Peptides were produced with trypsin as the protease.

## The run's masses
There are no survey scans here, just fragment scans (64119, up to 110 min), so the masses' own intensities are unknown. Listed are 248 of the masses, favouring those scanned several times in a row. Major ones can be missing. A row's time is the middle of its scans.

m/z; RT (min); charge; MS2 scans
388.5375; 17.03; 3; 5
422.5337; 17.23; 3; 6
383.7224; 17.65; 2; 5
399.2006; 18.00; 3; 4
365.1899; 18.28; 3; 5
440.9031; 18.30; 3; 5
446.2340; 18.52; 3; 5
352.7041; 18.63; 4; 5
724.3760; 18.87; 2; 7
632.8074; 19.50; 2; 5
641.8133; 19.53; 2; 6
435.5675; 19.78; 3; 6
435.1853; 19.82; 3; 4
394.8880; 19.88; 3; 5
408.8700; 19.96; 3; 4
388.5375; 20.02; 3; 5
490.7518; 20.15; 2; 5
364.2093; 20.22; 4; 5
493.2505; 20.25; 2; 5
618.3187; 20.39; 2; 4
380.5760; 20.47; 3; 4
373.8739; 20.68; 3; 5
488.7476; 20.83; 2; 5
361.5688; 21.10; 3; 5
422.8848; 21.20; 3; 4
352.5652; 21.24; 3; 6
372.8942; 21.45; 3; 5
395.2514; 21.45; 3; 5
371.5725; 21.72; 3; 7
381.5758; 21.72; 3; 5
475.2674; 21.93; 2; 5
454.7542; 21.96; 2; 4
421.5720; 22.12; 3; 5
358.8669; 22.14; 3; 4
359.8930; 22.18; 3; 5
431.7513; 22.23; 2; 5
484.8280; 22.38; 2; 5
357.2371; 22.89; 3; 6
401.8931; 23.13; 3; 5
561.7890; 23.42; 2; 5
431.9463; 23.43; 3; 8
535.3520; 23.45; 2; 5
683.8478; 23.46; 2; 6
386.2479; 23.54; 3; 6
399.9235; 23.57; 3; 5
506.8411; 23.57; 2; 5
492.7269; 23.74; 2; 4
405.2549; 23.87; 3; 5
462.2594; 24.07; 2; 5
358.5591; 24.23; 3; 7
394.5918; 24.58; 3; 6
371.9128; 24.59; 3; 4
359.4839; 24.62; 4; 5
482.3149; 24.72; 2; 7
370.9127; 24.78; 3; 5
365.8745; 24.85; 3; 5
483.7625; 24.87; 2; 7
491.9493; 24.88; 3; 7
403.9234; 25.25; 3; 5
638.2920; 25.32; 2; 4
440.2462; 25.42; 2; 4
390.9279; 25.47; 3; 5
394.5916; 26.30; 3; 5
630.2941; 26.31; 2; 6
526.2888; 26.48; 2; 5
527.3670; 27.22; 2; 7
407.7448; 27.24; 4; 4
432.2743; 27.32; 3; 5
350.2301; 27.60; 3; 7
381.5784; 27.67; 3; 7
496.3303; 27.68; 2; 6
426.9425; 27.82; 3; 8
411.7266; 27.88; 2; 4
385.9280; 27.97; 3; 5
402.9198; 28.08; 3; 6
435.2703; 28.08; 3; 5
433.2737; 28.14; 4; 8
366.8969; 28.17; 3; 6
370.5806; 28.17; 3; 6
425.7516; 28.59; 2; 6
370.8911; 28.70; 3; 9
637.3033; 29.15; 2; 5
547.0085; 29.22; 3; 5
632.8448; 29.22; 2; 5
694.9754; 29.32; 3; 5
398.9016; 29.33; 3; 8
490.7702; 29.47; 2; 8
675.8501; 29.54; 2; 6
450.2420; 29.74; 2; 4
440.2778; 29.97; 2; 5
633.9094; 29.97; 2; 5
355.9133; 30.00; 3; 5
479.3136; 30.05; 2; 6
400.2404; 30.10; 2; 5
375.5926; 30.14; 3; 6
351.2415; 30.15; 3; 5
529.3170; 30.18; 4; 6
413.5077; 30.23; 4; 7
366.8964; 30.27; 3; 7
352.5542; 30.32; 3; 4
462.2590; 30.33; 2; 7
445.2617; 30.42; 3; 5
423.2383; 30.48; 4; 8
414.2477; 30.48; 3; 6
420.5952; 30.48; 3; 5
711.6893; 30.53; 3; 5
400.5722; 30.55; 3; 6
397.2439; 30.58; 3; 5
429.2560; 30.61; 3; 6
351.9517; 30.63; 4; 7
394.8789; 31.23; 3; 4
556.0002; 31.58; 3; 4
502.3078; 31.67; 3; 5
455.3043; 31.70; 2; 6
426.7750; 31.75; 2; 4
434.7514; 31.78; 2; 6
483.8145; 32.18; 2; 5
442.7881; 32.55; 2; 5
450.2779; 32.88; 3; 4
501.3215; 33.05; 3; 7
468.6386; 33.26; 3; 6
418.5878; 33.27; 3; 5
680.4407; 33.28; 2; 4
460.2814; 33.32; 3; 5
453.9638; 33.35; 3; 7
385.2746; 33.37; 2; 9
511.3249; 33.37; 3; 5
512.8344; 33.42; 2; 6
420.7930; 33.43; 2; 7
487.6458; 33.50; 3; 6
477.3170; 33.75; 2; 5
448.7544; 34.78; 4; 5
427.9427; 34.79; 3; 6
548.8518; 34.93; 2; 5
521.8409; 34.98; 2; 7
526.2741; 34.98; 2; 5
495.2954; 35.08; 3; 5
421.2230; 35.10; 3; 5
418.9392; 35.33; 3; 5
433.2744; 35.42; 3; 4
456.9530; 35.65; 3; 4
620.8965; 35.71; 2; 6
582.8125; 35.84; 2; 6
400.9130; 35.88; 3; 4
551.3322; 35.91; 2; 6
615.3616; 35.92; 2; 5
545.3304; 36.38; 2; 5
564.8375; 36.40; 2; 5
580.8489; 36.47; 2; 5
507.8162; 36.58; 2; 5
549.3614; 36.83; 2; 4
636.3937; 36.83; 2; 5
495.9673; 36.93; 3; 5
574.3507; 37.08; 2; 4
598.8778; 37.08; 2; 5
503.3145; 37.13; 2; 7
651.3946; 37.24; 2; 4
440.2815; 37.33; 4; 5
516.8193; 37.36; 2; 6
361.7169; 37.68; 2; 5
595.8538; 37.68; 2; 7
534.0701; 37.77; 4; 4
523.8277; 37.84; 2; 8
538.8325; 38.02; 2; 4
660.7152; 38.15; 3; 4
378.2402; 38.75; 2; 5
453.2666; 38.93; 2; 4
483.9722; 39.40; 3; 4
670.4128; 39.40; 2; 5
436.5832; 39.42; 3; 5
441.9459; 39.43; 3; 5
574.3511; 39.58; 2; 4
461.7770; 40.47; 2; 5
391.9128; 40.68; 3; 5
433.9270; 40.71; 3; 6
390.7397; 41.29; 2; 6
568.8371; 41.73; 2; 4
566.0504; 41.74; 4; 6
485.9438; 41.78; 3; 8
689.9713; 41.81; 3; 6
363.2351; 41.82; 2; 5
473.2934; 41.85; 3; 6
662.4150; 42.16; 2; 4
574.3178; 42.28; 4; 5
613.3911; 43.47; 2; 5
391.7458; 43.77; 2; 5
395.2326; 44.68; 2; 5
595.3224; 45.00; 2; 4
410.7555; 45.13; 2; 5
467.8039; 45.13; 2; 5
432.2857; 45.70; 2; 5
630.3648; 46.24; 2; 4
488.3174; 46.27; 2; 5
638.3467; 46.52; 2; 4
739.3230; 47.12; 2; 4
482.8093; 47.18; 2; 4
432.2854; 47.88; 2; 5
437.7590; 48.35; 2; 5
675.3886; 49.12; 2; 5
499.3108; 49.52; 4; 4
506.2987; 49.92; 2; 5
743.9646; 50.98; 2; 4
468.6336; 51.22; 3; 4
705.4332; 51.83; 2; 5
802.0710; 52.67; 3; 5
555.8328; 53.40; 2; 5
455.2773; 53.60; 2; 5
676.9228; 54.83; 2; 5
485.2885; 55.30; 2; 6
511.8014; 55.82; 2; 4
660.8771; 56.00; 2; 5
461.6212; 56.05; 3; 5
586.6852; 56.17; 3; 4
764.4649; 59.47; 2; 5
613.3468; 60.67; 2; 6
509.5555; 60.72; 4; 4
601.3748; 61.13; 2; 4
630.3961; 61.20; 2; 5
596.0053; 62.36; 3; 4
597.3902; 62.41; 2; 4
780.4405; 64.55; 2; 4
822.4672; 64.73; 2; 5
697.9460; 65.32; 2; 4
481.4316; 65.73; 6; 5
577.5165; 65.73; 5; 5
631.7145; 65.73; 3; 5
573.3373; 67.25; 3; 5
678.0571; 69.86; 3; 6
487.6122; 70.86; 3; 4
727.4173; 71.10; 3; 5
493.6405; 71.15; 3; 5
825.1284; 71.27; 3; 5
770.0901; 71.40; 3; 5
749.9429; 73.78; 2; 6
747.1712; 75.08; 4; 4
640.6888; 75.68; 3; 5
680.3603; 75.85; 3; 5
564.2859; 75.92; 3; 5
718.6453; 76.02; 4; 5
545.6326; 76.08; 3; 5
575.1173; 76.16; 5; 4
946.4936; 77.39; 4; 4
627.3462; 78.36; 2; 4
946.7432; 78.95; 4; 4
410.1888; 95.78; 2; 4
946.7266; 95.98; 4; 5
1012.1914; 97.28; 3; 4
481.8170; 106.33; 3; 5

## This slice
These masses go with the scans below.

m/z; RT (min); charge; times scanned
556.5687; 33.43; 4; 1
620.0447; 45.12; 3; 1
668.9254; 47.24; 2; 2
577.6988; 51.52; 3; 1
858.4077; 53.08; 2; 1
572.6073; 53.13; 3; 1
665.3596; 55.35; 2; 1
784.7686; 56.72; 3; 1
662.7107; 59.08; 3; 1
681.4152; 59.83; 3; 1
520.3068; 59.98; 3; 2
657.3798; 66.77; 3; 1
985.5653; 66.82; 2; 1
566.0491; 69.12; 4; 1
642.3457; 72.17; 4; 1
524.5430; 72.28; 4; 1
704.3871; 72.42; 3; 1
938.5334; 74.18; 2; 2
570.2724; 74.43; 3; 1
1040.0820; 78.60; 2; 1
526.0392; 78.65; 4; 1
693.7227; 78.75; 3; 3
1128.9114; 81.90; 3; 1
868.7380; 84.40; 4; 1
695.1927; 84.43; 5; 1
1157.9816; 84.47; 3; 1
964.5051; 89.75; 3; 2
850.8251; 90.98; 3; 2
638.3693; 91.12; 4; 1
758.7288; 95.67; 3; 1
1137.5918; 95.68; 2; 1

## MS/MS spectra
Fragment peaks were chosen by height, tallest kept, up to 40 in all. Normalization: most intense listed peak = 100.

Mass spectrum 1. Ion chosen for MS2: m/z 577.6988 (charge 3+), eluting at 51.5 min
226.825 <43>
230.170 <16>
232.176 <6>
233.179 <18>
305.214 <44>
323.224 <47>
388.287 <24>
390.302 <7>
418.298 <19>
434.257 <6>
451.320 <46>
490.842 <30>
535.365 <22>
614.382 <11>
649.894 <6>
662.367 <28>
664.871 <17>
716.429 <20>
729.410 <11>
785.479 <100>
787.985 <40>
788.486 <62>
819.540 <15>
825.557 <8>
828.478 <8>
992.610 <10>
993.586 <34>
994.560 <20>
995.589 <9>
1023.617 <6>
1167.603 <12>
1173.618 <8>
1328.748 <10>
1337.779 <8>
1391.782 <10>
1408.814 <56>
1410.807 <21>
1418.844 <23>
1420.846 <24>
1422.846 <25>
Peptide call: (+304.21)-IEDVSK(+304.21)K(+304.21)
Conf.: high, 90%
Assigned peaks:
intact tag	305.21
a1	390.30
b1	418.30
y1	451.32
y4++	535.37
b3	662.37

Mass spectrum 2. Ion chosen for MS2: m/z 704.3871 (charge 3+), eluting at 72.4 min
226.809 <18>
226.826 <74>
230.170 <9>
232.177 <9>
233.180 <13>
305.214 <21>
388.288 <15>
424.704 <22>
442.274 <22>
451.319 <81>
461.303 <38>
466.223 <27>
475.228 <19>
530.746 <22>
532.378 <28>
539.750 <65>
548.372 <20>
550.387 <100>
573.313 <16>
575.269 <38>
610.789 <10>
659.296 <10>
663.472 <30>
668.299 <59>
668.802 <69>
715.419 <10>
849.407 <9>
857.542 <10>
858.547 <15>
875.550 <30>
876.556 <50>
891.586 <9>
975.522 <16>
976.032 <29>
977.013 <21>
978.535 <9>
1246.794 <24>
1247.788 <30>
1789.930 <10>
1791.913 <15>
Peptide call: (+304.21)-HMGW(+31.99)TEAADLIVK(+304.21)
Conf.: high, 85%
Assigned peaks:
intact tag	305.21
b4++	424.70
b1	442.27
y1	451.32
b5-H2O++	466.22
b5++	475.23
b6-H2O++	530.75
y2-H2O	532.38
b6++	539.75
y2	550.39
b2	573.31
b7++	575.27
b8++	610.79
b9-H2O++	659.30
y3	663.47
b9++	668.30
b9++ 13C	668.80
y5	891.59

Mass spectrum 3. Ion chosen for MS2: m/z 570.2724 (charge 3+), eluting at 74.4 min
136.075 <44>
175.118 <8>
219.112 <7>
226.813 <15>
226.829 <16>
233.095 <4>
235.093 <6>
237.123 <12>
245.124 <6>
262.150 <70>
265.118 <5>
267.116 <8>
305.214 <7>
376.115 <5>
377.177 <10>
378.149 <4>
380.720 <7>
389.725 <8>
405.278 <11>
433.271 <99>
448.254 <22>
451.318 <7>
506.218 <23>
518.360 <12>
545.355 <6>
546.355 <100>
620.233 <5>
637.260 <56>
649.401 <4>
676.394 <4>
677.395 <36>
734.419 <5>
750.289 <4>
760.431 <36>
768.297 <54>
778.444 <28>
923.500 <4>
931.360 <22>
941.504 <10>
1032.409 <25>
Peptide call: (+304.21)-QLMTYMMEDSR
Conf.: very high, 99%
Assigned peaks:
Imm-Y	136.08
y1	175.12
int(MT)	233.10
int(TY-CO)	237.12
y2-NH3	245.12
y2	262.15
int(TY)	265.12
intact tag	305.21
int(MED)	376.12
y3	377.18
a1	405.28
b1	433.27
y4	506.22
a2	518.36
b2	546.36
y5-NH3	620.23
y5	637.26
a3	649.40
b3	677.40
y6-H2O	750.29
b4-H2O	760.43
y6	768.30
b4	778.44
b5-H2O	923.50
y7	931.36
b5	941.50
y8	1032.41

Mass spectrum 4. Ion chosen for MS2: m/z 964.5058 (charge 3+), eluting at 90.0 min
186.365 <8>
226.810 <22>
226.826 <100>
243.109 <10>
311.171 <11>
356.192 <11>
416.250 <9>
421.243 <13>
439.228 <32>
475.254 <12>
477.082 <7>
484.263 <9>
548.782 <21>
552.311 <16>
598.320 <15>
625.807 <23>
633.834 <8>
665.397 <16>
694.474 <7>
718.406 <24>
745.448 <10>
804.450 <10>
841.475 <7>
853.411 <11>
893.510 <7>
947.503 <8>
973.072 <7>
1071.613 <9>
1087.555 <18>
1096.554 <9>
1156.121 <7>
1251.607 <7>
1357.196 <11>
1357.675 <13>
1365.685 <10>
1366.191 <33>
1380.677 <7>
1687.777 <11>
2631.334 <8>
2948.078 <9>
Peptide call: (+304.21)-ANLDLASVVPELDMYDRNWPIR
Conf.: low, 60%
Assigned peaks:
y6++	421.24
y9++	625.81
b4	718.41
y6	841.48
y18++	1087.56
y13-NH3	1687.78

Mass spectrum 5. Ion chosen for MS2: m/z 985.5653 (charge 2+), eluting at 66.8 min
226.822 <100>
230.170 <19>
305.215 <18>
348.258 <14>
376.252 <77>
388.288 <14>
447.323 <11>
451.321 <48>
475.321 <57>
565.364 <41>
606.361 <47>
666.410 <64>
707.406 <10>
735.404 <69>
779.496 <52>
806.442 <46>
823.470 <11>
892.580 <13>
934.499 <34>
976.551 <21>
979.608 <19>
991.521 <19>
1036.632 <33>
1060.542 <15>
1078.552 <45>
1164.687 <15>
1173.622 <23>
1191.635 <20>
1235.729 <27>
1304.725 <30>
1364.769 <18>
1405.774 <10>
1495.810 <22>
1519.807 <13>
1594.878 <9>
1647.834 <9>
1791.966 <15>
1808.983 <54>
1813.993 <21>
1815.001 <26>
Peptide call: (+304.21)-AVMEAQGSILTNK(+304.21)
Conf.: very high, 99%
Assigned peaks:
intact tag	305.22
a1	348.26
b1	376.25
a2	447.32
y1	451.32
b2	475.32
y2	565.36
b3	606.36
y3	666.41
a4	707.41
b4	735.40
y4	779.50
b5	806.44
y5	892.58
b6	934.50
y6	979.61
b7	991.52
y7	1036.63
b8-H2O	1060.54
b8	1078.55
y8	1164.69
b9-H2O	1173.62
b9	1191.64
y9	1235.73
b10	1304.73
y10	1364.77
b11	1405.77
y11	1495.81
b12	1519.81
y12	1594.88

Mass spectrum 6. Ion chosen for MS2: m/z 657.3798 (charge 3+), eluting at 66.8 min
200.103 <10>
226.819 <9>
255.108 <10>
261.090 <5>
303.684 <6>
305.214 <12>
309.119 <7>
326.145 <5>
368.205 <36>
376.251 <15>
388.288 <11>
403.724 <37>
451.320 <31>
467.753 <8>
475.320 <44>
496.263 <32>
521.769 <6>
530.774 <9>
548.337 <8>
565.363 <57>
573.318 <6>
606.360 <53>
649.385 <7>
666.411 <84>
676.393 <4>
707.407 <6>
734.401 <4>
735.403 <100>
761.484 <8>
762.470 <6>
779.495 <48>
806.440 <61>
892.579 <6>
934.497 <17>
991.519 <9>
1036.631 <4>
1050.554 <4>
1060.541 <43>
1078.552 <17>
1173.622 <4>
Same neutral mass as scan 5, at another charge and at about the same time. Recurring here: that scan's b7, b8, y1, y2, y3, y4, y5 and y7.
Peptide call: (+304.21)-AVMEAQGSILTNK(+304.21)
Conf.: very high, 99%
Assigned peaks:
int(AQ)	200.10
int(ME)	261.09
intact tag	305.21
b1	376.25
y1	451.32
b2	475.32
y2-NH3	548.34
y2	565.36
b3	606.36
y3-NH3	649.39
y3	666.41
a4	707.41
b4	735.40
y4-H2O	761.48
y4-NH3	762.47
y4	779.50
b5	806.44
y5	892.58
b6	934.50
b7	991.52
y7	1036.63
a8	1050.55
b8-H2O	1060.54
b8	1078.55
b9-H2O	1173.62

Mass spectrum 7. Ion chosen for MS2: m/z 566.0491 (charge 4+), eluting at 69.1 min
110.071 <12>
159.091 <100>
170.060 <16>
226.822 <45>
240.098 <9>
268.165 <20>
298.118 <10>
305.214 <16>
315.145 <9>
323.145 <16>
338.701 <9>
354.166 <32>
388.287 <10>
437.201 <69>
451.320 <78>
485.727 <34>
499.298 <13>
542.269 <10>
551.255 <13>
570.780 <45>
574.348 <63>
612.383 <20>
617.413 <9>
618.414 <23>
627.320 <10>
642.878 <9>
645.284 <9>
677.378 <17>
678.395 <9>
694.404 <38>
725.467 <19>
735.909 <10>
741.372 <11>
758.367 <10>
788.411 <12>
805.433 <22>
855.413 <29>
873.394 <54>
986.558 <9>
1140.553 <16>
Peptide call: GHQHANLDPLGLWQQDK(+304.21)
Conf.: very high, 99%
Assigned peaks:
Imm-H	110.07
Imm-W	159.09
int(PLG)	268.17
intact tag	305.21
int(WQ)	315.15
b3	323.15
y3-H2O++	338.70
b8++	437.20
y1	451.32
b9++	485.73
b10++	542.27
b11++	570.78
b12++	627.32
b6	645.28
y3-NH3	677.38
y3	694.40
b7	758.37
y4-NH3	805.43
b8	873.39
b11	1140.55

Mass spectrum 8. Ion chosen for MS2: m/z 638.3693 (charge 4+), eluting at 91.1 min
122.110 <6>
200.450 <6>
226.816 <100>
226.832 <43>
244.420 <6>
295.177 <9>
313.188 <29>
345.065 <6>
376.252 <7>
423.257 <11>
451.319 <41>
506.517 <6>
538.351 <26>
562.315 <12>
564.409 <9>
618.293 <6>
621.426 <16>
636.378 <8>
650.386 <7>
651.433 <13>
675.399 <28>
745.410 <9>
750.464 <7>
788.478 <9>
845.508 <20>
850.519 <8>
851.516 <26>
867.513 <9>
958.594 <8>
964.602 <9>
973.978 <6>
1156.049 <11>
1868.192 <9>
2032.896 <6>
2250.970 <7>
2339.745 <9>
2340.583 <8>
Peptide call: (+304.21)-AADIIGIGINGVDAVSELSK(+304.21)
Conf.: very high, 99%
Assigned peaks:
b1	376.25
y1	451.32
y2	538.35
b3	562.32
y3	651.43
b4	675.40
b5	788.48
b6	845.51
y5	867.51
b7	958.59

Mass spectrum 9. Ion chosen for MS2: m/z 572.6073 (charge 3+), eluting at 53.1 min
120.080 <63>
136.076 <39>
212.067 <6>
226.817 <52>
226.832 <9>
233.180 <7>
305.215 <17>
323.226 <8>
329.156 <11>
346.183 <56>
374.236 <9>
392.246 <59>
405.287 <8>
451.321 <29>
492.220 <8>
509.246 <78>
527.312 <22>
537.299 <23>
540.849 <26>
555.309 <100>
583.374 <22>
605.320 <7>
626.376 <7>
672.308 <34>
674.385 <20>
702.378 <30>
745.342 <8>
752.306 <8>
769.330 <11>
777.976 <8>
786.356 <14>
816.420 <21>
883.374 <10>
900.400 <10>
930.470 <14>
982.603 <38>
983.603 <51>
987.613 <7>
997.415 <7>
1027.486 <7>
Peptide call: (+304.21)-SYFNNNYYGNR
Conf.: very high, 99%
Assigned peaks:
Imm-F	120.08
Imm-Y	136.08
intact tag	305.22
y3-NH3	329.16
y3	346.18
b1	392.25
y4-NH3	492.22
y4	509.25
a2	527.31
b2-H2O	537.30
b2	555.31
y5	672.31
a3	674.39
b3	702.38
y6-NH3	769.33
y6	786.36
b4	816.42
y7-NH3	883.37
y7	900.40
b5	930.47
y8-NH3	997.42
b6-NH3	1027.49

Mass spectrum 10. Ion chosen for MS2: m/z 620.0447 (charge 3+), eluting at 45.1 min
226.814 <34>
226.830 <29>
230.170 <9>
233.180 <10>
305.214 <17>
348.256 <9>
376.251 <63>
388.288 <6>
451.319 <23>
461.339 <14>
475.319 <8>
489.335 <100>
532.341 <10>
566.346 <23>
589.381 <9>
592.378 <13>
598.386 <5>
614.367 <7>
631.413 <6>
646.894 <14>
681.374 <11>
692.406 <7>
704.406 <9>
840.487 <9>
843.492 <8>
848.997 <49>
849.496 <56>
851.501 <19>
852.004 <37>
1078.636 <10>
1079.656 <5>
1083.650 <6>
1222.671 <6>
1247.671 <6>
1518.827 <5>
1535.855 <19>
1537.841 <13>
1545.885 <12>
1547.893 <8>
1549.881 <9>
Peptide call: (+304.21)-AVGVNK(+304.21)N(+0.98)DK(+304.21)
Conf.: very high, 99%
Assigned peaks:
intact tag	305.21
a1	348.26
b1	376.25
y1	451.32
b2	475.32
b3	532.34
y2	566.35
b6++	589.38
y5++	614.37
b4	631.41
b7++	646.89
y3	681.37
y7++	692.41
b8++	704.41

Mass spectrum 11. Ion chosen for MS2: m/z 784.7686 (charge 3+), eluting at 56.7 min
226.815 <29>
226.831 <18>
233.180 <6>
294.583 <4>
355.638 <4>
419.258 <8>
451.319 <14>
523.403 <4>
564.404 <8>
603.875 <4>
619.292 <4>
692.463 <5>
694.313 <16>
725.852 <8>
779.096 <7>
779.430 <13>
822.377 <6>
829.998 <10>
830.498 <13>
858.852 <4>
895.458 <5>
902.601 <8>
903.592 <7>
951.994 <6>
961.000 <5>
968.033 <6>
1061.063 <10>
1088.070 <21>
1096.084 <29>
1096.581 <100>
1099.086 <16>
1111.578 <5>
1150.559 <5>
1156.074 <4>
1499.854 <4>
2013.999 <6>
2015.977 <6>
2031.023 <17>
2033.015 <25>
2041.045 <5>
Peptide call: (+304.21)-NC(+57.02)DQTGGLSGRPLQLK(+304.21)
Conf.: very high, 99%
Assigned peaks:
b1	419.26
y1	451.32
y2	564.40
y3	692.46
b3	694.31
b11++	725.85
prec-NH3+++	779.10
prec-NH3+++ 13C	779.43
b4	822.38
y13++	830.00
y13++ 13C	830.50
y5	902.60
b8	1150.56

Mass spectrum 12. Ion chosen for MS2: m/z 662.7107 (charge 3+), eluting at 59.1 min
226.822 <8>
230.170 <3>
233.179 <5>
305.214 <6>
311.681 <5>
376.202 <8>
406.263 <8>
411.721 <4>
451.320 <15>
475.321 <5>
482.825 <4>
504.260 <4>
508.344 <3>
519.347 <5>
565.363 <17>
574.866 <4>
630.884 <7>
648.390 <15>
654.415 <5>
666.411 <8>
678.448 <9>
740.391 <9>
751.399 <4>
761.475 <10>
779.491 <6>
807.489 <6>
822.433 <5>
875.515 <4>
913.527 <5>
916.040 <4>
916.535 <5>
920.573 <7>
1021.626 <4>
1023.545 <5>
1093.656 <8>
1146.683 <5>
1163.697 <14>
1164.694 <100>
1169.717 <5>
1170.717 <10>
Relative to scan 6, the neutral mass is about 15.99 Da heavier. Recurring here: scan 6's b2, y1, y2, y3 and y4. Shifted by that mass: scan 6's b4 to 751.40, b5 to 822.43.
Peptide call: (+304.21)-AVM(+15.99)EAQGSILTNK(+304.21)
Conf.: very high, 99%
Assigned peaks:
intact tag	305.21
y1	451.32
b2	475.32
y2	565.36
y3	666.41
b4	751.40
y4	779.49
b5	822.43
y8-H2O	1146.68
y8	1164.69
Probably co-isolated: (+304.21)-TLEGLGK(+304.21), 2+, precursor 663.42. Ions: y2 508.34, b2 519.35, b3 648.39, y4 678.45, y5 807.49, b6 875.52, y6 920.57

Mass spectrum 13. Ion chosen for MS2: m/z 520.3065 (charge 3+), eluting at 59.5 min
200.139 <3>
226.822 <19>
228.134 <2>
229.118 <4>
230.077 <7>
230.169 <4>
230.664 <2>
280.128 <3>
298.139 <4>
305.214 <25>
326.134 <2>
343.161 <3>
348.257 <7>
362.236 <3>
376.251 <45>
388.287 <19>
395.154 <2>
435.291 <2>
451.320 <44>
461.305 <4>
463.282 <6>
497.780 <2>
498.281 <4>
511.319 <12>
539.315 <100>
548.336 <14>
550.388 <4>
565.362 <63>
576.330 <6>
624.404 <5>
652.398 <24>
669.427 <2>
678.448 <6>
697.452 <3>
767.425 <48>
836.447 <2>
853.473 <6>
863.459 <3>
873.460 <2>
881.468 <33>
Peptide call: (+304.21)-AYIDNLNK(+304.21)
Conf.: moderate, 80%
Runners-up: (+304.21)-AYLDNLNK(+304.21) [very low, 15%]
Assigned peaks (top candidate):
int(NL-CO)	200.14
int(NL)	228.13
int(ID)	229.12
int(DN)	230.08
intact tag	305.21
int(IDN)	343.16
a1	348.26
b1	376.25
y1	451.32
a2	511.32
b2	539.32
y2-NH3	548.34
y2	565.36
a3	624.40
b3	652.40
y3	678.45
b4	767.43
a5	853.47
b5-H2O	863.46
b5	881.47

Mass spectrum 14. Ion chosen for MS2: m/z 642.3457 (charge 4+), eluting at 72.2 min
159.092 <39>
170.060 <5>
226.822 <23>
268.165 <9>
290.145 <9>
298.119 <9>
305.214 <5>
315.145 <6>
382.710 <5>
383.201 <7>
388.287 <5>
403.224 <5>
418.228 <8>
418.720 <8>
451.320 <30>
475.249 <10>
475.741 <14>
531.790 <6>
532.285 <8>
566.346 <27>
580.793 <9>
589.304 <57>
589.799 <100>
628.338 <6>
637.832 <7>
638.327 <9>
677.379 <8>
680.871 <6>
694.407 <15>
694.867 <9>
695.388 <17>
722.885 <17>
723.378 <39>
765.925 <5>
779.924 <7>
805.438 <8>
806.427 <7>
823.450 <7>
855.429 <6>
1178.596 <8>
Compared with scan 7, the neutral mass is about 305.19 Da heavier. Shared peaks include scan 7's y1 and y3. Shifted by that mass, divided by the ion's charge: that scan's b3 to 628.34, b8 to 1178.60, b8++ to 589.80, b9++ to 638.33, b10++ to 694.87.
Peptide call: (+304.21)-GHQ(+0.98)HANLDPLGLWQQDK(+304.21)
Conf.: high, 90%
Runners-up: (+304.21)-GHQHAN(+0.98)LDPLGLWQQDK(+304.21) [very low, 5%]
Assigned peaks (top candidate):
Imm-W	159.09
int(PLG)	268.17
intact tag	305.21
int(WQ)	315.15
b4++	383.20
y4-NH3++	403.22
b5++	418.72
y1	451.32
b6++	475.74
b7++	532.29
y2	566.35
b8-H2O++	580.79
b8++	589.80
b3	628.34
b9++	638.33
y3-NH3	677.38
y3	694.41
b10++	694.87
int(PLGLWQ)	695.39
b11++	723.38
b12++	779.92
y4-NH3	805.44
b8	1178.60

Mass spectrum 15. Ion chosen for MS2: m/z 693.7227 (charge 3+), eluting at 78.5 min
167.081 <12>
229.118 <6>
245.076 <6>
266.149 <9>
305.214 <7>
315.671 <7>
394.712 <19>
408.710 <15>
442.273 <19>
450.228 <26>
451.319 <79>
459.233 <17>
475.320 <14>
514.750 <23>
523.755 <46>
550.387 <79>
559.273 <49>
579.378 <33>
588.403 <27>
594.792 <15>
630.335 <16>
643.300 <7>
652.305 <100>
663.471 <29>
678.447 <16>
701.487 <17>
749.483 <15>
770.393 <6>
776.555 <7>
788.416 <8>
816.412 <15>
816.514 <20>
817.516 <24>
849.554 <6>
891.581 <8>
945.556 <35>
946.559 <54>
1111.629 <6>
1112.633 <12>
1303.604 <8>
Compared with scan 2, this peptide measures about 31.99 Da lighter. Recurring here: scan 2's b1, y1, y2, y3 and y5. Shifted by that mass, divided by the ion's charge: that scan's b4++ to 408.71, b5++ to 459.23, b6++ to 523.76, b7++ to 559.27, b8++ to 594.79.
Peptide call: (+304.21)-HMGWTEAADLIVK(+304.21)
Conf.: very high, 99%
Assigned peaks:
int(DL)	229.12
intact tag	305.21
b3++	315.67
b4++	408.71
b1	442.27
b5-H2O++	450.23
y1	451.32
b5++	459.23
b6-H2O++	514.75
b6++	523.76
y2	550.39
b7++	559.27
b8++	594.79
b3	630.34
b9-H2O++	643.30
b9++	652.31
y3	663.47
y4	776.56
a4	788.42
b4	816.41
y5	891.58
b9	1303.60
Probably co-isolated: (+304.21)-GIILDEPSVVAVQK(+304.21), 3+, precursor 692.76. Ions: b2 475.32, y2 579.38, b3 588.40, y3 678.45, b4 701.49, y4 749.48, b5 816.51, b6 945.56

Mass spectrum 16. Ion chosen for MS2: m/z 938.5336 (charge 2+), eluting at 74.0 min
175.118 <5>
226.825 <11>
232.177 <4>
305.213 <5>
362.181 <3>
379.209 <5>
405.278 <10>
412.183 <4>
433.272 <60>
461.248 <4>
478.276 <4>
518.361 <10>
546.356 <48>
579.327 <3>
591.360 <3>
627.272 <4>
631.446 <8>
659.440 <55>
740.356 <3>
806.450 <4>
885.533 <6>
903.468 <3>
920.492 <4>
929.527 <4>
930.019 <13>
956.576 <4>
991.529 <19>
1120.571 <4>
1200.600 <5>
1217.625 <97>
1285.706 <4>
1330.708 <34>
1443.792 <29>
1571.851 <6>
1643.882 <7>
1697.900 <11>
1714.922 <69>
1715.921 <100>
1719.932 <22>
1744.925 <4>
Peptide call: (+304.21)-QILPEANSQIVGFR
Conf.: very high, 99%
Assigned peaks:
y1	175.12
intact tag	305.21
y3-NH3	362.18
y3	379.21
a1	405.28
int(PEAN)	412.18
b1	433.27
y4-NH3	461.25
y4	478.28
a2	518.36
b2	546.36
y5	591.36
int(PEANSQ)	627.27
a3	631.45
b3	659.44
y7	806.45
b5	885.53
y8-NH3	903.47
y8	920.49
prec-H2O++	929.53
prec-NH3++	930.02
b6	956.58
y9	991.53
y10	1120.57
y11-NH3	1200.60
y11	1217.63
b9	1285.71
y12	1330.71
y13	1443.79

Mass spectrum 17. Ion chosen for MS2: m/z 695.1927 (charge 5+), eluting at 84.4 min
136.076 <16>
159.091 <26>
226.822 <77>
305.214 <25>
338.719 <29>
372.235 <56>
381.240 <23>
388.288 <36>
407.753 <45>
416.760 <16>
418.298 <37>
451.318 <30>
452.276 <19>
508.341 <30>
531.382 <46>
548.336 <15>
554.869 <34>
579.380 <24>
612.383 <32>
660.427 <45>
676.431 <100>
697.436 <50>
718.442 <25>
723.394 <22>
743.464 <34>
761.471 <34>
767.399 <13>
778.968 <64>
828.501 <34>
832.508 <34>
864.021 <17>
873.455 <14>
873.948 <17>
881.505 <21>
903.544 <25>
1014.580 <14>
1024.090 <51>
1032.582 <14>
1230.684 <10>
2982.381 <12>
Peptide call: (+304.21)-IIETAAEGENINWAVYGLDK(+304.21)PAGK(+304.21)
Conf.: very high, 99%
Assigned peaks:
Imm-Y	136.08
Imm-W	159.09
intact tag	305.21
y4++	338.72
b1	418.30
y1	451.32
y2	508.34
b2	531.38
int(DK(+304.21))	548.34
y5++	554.87
y3	579.38
y6++	612.38
b3	660.43
y4	676.43
y8++	697.44
int(GLDK(+304.21))	718.44
b4-H2O	743.46
b4	761.47
y9++	778.97
y10++	828.50
b5	832.51
y11++	864.02
b6	903.54
b7-H2O	1014.58
b7	1032.58

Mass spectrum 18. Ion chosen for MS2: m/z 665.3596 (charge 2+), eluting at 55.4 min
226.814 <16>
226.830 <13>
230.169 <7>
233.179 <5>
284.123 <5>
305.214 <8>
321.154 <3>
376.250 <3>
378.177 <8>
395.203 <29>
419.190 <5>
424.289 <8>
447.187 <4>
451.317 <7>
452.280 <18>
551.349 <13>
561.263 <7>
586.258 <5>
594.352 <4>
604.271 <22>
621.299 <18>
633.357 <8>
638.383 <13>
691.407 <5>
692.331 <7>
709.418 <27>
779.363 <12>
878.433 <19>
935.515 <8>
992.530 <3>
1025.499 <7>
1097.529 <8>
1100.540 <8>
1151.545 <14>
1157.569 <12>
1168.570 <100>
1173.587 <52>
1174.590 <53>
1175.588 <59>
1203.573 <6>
Peptide call: (+304.21)-FVSAPEGYR
Conf.: very high, 99%
Assigned peaks:
int(PEG)	284.12
intact tag	305.21
y2-NH3	321.15
y3-NH3	378.18
y3	395.20
a1	424.29
int(PEGY)	447.19
b1	452.28
b2	551.35
y5-NH3	604.27
y5	621.30
b3	638.38
b4-H2O	691.41
y6	692.33
b4	709.42
y7	779.36
y8	878.43
b6	935.52
b7	992.53

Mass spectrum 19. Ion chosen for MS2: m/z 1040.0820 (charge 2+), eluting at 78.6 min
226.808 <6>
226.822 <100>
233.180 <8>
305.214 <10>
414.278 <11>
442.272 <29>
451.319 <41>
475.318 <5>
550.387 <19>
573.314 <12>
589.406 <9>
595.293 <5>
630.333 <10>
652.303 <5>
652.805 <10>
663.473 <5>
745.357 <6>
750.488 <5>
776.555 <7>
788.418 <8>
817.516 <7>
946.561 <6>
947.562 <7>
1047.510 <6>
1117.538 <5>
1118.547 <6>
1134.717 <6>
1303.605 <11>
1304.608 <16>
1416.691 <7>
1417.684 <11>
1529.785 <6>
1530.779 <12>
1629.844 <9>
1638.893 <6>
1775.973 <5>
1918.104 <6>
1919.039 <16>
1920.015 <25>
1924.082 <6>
Same neutral mass as scan 15, in a different charge state and at about the same time. Recurring here: that scan's b1, b3, b9, b9++, y1, y2, y3 and y4.
Peptide call: (+304.21)-HMGWTEAADLIVK(+304.21)
Conf.: very high, 99%
Assigned peaks:
intact tag	305.21
a1	414.28
b1	442.27
y1	451.32
y2	550.39
b2	573.31
b3	630.33
b9++	652.30
y3	663.47
y4	776.56
b7	1117.54
b7 13C	1118.55
b9	1303.61
b9 13C	1304.61
b10	1416.69
b10 13C	1417.68
b11	1529.79
b11 13C	1530.78

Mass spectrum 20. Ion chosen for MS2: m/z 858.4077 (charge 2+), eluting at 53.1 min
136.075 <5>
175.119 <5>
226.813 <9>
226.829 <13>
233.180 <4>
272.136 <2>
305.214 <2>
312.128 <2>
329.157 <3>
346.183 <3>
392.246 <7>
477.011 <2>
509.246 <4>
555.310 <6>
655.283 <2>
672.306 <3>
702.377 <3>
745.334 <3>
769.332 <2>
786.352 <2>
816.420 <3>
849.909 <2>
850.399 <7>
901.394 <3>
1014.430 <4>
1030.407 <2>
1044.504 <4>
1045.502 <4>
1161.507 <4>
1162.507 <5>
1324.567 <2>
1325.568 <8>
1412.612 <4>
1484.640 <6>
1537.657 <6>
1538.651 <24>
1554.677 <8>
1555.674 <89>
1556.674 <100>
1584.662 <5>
Same neutral mass as scan 9, in a different charge state and at about the same time. Recurring here: that scan's b1, b2, b3, b4, y3, y4, y5 and y6.
Peptide call: (+304.21)-SYFNNNYYGNR
Conf.: very high, 99%
Assigned peaks:
Imm-Y	136.08
y1	175.12
y2-NH3	272.14
intact tag	305.21
y3-NH3	329.16
y3	346.18
b1	392.25
y4	509.25
b2	555.31
y5-NH3	655.28
y5	672.31
b3	702.38
y6-NH3	769.33
y6	786.35
b4	816.42
y8	1014.43
b6	1044.50
b6 13C	1045.50
y9	1161.51
y9 13C	1162.51
y10	1324.57

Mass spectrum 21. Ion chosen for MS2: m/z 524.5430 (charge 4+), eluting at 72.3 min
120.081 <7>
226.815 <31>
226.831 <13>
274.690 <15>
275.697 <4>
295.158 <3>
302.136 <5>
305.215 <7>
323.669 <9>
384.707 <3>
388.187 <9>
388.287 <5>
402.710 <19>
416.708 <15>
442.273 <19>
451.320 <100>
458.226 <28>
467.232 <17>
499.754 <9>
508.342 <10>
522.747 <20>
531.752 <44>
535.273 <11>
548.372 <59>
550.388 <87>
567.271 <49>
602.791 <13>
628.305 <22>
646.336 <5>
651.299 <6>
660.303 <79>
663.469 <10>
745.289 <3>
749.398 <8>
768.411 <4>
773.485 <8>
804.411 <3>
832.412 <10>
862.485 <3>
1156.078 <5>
Relative to scan 19, the neutral mass is about 15.99 Da heavier. Shared peaks include that scan's b1, y1, y2 and y3. Shifted by that mass, divided by the ion's charge: scan 19's b3 to 646.34, b9++ to 660.30.
Peptide call: (+304.21)-HM(+15.99)GWTEAADLIVK(+304.21)
Conf.: very high, 99%
Assigned peaks:
y2++	275.70
b2++	295.16
int(TEA)	302.14
intact tag	305.22
b3++	323.67
b4++	416.71
b1	442.27
y1	451.32
b5-H2O++	458.23
b5++	467.23
b6-H2O++	522.75
b6++	531.75
y2	550.39
b7++	567.27
b8++	602.79
b3	646.34
b9-H2O++	651.30
b9++	660.30
y3	663.47
b4-CH4SO	768.41
a4	804.41
b4	832.41

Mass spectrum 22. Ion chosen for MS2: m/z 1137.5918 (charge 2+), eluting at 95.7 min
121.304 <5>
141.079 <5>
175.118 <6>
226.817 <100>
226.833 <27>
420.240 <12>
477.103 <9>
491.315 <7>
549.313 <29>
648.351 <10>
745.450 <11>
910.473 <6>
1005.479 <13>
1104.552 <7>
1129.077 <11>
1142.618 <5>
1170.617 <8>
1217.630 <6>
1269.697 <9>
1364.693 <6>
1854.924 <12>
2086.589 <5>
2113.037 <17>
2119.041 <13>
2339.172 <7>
Peptide call: (+304.21)-DVENQDVLFFVDNIFR
Conf.: very high, 99%
Assigned peaks:
y1	175.12
b1	420.24
a2	491.32
y4	549.31
b3	648.35
y7	910.47
b6	1005.48
b7	1104.55
prec-NH3++	1129.08
y9	1170.62
b8	1217.63
y10	1269.70
b9	1364.69
y15	1854.92

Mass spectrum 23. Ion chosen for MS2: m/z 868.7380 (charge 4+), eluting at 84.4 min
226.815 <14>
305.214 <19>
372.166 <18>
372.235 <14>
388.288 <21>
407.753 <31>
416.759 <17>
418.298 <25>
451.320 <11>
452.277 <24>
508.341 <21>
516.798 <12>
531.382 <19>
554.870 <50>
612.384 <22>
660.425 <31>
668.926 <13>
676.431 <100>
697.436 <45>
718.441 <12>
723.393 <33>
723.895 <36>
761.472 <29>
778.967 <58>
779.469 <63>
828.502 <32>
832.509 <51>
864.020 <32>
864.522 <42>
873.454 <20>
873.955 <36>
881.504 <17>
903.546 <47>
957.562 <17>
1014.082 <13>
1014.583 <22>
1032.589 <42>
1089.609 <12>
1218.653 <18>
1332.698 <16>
Same neutral mass as scan 17, at another charge and at about the same time. Recurring here: that scan's y2, y4, y5++, y6++, y8++, y9++, y10++ and y11++.
Peptide call: (+304.21)-IIETAAEGENINWAVYGLDK(+304.21)PAGK(+304.21)
Conf.: very high, 99%
Assigned peaks:
intact tag	305.21
int(NWA)	372.17
b1	418.30
y1	451.32
y2	508.34
b2	531.38
y5++	554.87
y6++	612.38
b3	660.43
y7++	668.93
y4	676.43
y8++	697.44
int(GLDK(+304.21))	718.44
b4	761.47
y9++	778.97
y9++ 13C	779.47
y10++	828.50
b5	832.51
y11++	864.02
y11++ 13C	864.52
b6	903.55
y13++	1014.08
b7-H2O	1014.58
b7	1032.59
b8	1089.61
b9	1218.65
b10	1332.70

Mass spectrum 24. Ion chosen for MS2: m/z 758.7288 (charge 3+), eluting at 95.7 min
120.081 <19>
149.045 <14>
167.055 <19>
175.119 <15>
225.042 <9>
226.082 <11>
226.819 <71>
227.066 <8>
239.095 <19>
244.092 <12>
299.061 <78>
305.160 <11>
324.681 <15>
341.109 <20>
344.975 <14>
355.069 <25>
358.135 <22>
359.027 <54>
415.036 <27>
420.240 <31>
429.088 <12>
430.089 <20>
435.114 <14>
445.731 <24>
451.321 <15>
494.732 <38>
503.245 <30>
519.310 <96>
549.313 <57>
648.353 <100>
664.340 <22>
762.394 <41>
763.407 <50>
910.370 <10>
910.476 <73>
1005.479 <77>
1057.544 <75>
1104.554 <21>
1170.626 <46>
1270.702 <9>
Same neutral mass as scan 22, at another charge and at about the same time. The peaks in common include that scan's b1, b3, b6, b7, y1, y4, y7 and y9.
Peptide call: (+304.21)-DVENQDVLFFVDNIFR
Conf.: very high, 99%
Assigned peaks:
Imm-F	120.08
y1	175.12
int(EN-H2O)	226.08
int(EN)	244.09
y2-NH3	305.16
int(NQD)	358.14
b1	420.24
b2	519.31
y4	549.31
b3	648.35
y5	664.34
b4	762.39
y6	763.41
y7	910.48
b6	1005.48
y8	1057.54
b7	1104.55
y9	1170.63

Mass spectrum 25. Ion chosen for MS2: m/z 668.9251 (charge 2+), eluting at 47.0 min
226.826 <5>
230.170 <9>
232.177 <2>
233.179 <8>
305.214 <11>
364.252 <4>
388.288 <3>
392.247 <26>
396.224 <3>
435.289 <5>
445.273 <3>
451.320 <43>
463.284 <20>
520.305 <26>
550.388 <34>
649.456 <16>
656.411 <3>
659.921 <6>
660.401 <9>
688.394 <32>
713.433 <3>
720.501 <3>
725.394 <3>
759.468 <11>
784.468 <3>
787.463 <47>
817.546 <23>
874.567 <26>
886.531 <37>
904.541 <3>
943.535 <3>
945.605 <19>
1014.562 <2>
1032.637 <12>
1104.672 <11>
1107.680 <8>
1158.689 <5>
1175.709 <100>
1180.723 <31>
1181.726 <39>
Peptide call: (+304.21)-SAGPAVVK(+304.21)
Conf.: very high, 99%
Assigned peaks:
intact tag	305.21
a1	364.25
b1	392.25
a2	435.29
b2-H2O	445.27
y1	451.32
b2	463.28
b3	520.31
y2	550.39
y3	649.46
prec-H2O++	659.92
a5	660.40
b5	688.39
a6	759.47
b6	787.46
y5	817.55
y6	874.57
b7	886.53
y7	945.61

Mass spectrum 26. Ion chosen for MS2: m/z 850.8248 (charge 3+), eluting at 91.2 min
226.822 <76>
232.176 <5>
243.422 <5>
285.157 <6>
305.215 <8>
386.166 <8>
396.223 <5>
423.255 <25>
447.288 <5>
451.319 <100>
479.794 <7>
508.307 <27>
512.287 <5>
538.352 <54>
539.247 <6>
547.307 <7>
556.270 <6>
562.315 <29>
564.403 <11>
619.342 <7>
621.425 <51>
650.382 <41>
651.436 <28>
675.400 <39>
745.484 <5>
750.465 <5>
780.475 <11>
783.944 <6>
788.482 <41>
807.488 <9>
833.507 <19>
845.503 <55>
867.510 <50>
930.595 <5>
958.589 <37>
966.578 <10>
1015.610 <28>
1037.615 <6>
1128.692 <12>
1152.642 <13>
The same neutral mass as scan 8, in a different charge state and at about the same time. Recurring here: scan 8's b4, b5, b6, b7, y1, y2, y3 and y5.
Peptide call: (+304.21)-AADIIGIGINGVDAVSELSK(+304.21)
Conf.: very high, 99%
Assigned peaks:
int(GIN)	285.16
intact tag	305.22
int(NGVD)	386.17
b2	447.29
y1	451.32
y2	538.35
b3	562.32
y3	651.44
b4	675.40
y4	780.48
b5	788.48
b6	845.50
y5	867.51
a7	930.60
b7	958.59
y6	966.58
b8	1015.61
y7	1037.62
b9	1128.69
y8	1152.64

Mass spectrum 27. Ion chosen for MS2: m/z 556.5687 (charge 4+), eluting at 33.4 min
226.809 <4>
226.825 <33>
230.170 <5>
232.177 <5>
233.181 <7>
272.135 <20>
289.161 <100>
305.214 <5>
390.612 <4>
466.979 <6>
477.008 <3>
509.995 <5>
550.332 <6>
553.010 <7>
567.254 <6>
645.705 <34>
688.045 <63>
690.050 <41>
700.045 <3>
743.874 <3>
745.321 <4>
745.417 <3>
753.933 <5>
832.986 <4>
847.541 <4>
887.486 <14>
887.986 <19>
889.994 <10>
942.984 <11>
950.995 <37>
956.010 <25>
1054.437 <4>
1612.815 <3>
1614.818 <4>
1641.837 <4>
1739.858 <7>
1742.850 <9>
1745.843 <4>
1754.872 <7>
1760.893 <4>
Peptide call: (+304.21)-K(+304.21)K(+304.21)TQEEYDNR
Conf.: moderate, 65%
Assigned peaks:
y2-NH3	272.14
y2	289.16
intact tag	305.21
b2+++	390.61
b4+++	466.98
b5+++	510.00
b6+++	553.01
y4	567.25
b8+++	645.71
y9++	743.87
y8	1054.44

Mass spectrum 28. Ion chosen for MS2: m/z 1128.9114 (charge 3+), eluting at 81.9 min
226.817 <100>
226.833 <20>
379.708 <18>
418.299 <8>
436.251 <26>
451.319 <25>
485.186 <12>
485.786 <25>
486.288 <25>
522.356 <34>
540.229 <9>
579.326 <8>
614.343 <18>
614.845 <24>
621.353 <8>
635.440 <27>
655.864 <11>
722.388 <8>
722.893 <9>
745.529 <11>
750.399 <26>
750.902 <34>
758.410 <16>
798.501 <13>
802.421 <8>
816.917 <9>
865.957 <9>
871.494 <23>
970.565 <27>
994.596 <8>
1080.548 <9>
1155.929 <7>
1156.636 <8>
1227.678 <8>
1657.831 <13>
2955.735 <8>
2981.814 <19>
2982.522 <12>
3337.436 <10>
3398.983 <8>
Peptide call: (+304.21)-NTTHLVWATGGGMVPEEEMNQYLAK(+304.21)
Conf.: high, 90%
Assigned peaks:
b4++	379.71
b5++	436.25
y1	451.32
int(PEEE)	485.19
b6++	485.79
b6++ 13C	486.29
y2	522.36
b8++	614.34
b8++ 13C	614.85
b3	621.35
y3	635.44
b9-H2O++	655.86
b12++	750.40
b12++ 13C	750.90
b4	758.41
y4	798.50
b5	871.49
b6	970.57
b7	1156.64
b8	1227.68

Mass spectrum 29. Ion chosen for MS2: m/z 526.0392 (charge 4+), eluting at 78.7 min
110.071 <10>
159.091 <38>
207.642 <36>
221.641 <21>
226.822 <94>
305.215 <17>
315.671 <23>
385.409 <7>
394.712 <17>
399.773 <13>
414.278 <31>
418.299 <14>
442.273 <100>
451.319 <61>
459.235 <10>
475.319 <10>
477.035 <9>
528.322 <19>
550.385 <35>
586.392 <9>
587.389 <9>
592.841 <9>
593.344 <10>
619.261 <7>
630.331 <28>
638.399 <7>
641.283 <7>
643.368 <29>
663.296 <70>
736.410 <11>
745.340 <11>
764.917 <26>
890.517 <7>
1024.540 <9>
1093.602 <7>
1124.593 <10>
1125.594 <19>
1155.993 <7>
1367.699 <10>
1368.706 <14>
Compared with scan 19, this peptide measures about 21.98 Da heavier. The peaks in common include scan 19's b1, b3, y1 and y2. Moved by the same mass, divided by the ion's charge: scan 19's b9++ to 663.30.
Peptide call: (+304.21)-HMGWTEAADLIVK(+304.21) and a sodium ion in place of a proton (+21.982 Da), position not fixed by the fragments
Conf.: high, 90%
Assigned peaks:
Imm-H	110.07
Imm-W	159.09
b1++	221.64
intact tag	305.22
b3++	315.67
a1	414.28
b1	442.27
y1	451.32
b5++	459.24
y7++	528.32
y2	550.39
y8++	592.84
y8++ 13C	593.34
b3	630.33
y9++	643.37
b9++	663.30
y10++	736.41
y11++	764.92

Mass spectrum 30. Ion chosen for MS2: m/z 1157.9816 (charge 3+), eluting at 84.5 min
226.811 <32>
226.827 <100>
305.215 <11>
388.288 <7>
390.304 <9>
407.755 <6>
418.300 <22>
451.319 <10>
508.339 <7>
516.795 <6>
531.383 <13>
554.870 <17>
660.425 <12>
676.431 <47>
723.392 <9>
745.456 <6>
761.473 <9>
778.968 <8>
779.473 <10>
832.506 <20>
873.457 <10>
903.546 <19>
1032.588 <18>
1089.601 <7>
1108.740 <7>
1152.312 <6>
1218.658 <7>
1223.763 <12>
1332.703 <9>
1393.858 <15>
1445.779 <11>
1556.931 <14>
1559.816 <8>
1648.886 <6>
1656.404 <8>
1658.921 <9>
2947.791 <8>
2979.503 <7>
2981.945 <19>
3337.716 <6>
Same neutral mass as scan 23, at another charge and at about the same time. Recurring here: that scan's b8, b9, b10, y1, y2, y4, y5++ and y9++.
Peptide call: (+304.21)-IIETAAEGENINWAVYGLDK(+304.21)PAGK(+304.21)
Conf.: very high, 99%
Assigned peaks:
intact tag	305.22
a1	390.30
b1	418.30
y1	451.32
y2	508.34
b2	531.38
y5++	554.87
b3	660.43
y4	676.43
b4	761.47
y9++	778.97
y9++ 13C	779.47
b5	832.51
b6	903.55
b7	1032.59
b8	1089.60
y5	1108.74
prec-NH3+++	1152.31
b9	1218.66
y6	1223.76
b10	1332.70
y8	1393.86
b11	1445.78
y9	1556.93
b12	1559.82

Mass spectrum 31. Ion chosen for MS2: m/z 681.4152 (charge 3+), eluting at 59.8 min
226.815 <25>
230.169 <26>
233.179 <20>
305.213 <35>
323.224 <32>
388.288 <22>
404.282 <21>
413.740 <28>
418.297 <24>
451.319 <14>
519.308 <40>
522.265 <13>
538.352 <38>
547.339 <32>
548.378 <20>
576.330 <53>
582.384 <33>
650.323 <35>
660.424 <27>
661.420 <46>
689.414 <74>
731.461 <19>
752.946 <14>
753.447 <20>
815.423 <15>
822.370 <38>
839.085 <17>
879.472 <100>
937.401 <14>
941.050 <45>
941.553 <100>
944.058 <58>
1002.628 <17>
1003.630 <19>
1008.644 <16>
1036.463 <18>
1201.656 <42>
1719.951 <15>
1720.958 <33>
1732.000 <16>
Peptide call: (+304.21)-LEIAK(+304.21)PEDSK(+304.21)
Conf.: very high, 99%
Assigned peaks:
intact tag	305.21
b1	418.30
y1	451.32
y2	538.35
b2	547.34
b5++	582.38
b3	660.42
b4	731.46
b8++	752.95
b8++ 13C	753.45
y5	879.47

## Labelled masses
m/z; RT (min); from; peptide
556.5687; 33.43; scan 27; (+304.21)-K(+304.21)K(+304.21)TQEEYDNR (uncertain)
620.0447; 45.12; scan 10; (+304.21)-AVGVNK(+304.21)N(+0.98)DK(+304.21)
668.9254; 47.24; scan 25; (+304.21)-SAGPAVVK(+304.21)
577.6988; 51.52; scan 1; (+304.21)-IEDVSK(+304.21)K(+304.21)
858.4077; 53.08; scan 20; (+304.21)-SYFNNNYYGNR
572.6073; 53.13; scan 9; (+304.21)-SYFNNNYYGNR
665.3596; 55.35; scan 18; (+304.21)-FVSAPEGYR
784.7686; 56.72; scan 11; (+304.21)-NC(+57.02)DQTGGLSGRPLQLK(+304.21)
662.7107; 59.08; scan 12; (+304.21)-AVM(+15.99)EAQGSILTNK(+304.21)
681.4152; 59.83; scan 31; (+304.21)-LEIAK(+304.21)PEDSK(+304.21)
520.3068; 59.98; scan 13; (+304.21)-AYIDNLNK(+304.21) (I or L uncertain)
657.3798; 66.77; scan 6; (+304.21)-AVMEAQGSILTNK(+304.21)
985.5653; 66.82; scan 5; (+304.21)-AVMEAQGSILTNK(+304.21)
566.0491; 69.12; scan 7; GHQHANLDPLGLWQQDK(+304.21)
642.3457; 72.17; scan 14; (+304.21)-GHQ(+0.98)HANLDPLGLWQQDK(+304.21) (site uncertain)
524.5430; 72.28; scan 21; (+304.21)-HM(+15.99)GWTEAADLIVK(+304.21)
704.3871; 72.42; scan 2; (+304.21)-HMGW(+31.99)TEAADLIVK(+304.21)
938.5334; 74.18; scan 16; (+304.21)-QILPEANSQIVGFR
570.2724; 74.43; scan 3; (+304.21)-QLMTYMMEDSR
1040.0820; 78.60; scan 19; (+304.21)-HMGWTEAADLIVK(+304.21)
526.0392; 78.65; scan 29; (+304.21)-HMGWTEAADLIVK(+304.21) plus a sodium ion in place of a proton (+21.982 Da), site not determined
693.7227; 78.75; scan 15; (+304.21)-HMGWTEAADLIVK(+304.21)
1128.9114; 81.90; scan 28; (+304.21)-NTTHLVWATGGGMVPEEEMNQYLAK(+304.21)
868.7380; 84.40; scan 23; (+304.21)-IIETAAEGENINWAVYGLDK(+304.21)PAGK(+304.21)
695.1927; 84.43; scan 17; (+304.21)-IIETAAEGENINWAVYGLDK(+304.21)PAGK(+304.21)
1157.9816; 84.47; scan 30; (+304.21)-IIETAAEGENINWAVYGLDK(+304.21)PAGK(+304.21)
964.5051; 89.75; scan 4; (+304.21)-ANLDLASVVPELDMYDRNWPIR (uncertain)
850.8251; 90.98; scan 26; (+304.21)-AADIIGIGINGVDAVSELSK(+304.21)
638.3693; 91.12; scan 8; (+304.21)-AADIIGIGINGVDAVSELSK(+304.21)
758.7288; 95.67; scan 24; (+304.21)-DVENQDVLFFVDNIFR
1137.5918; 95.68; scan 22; (+304.21)-DVENQDVLFFVDNIFR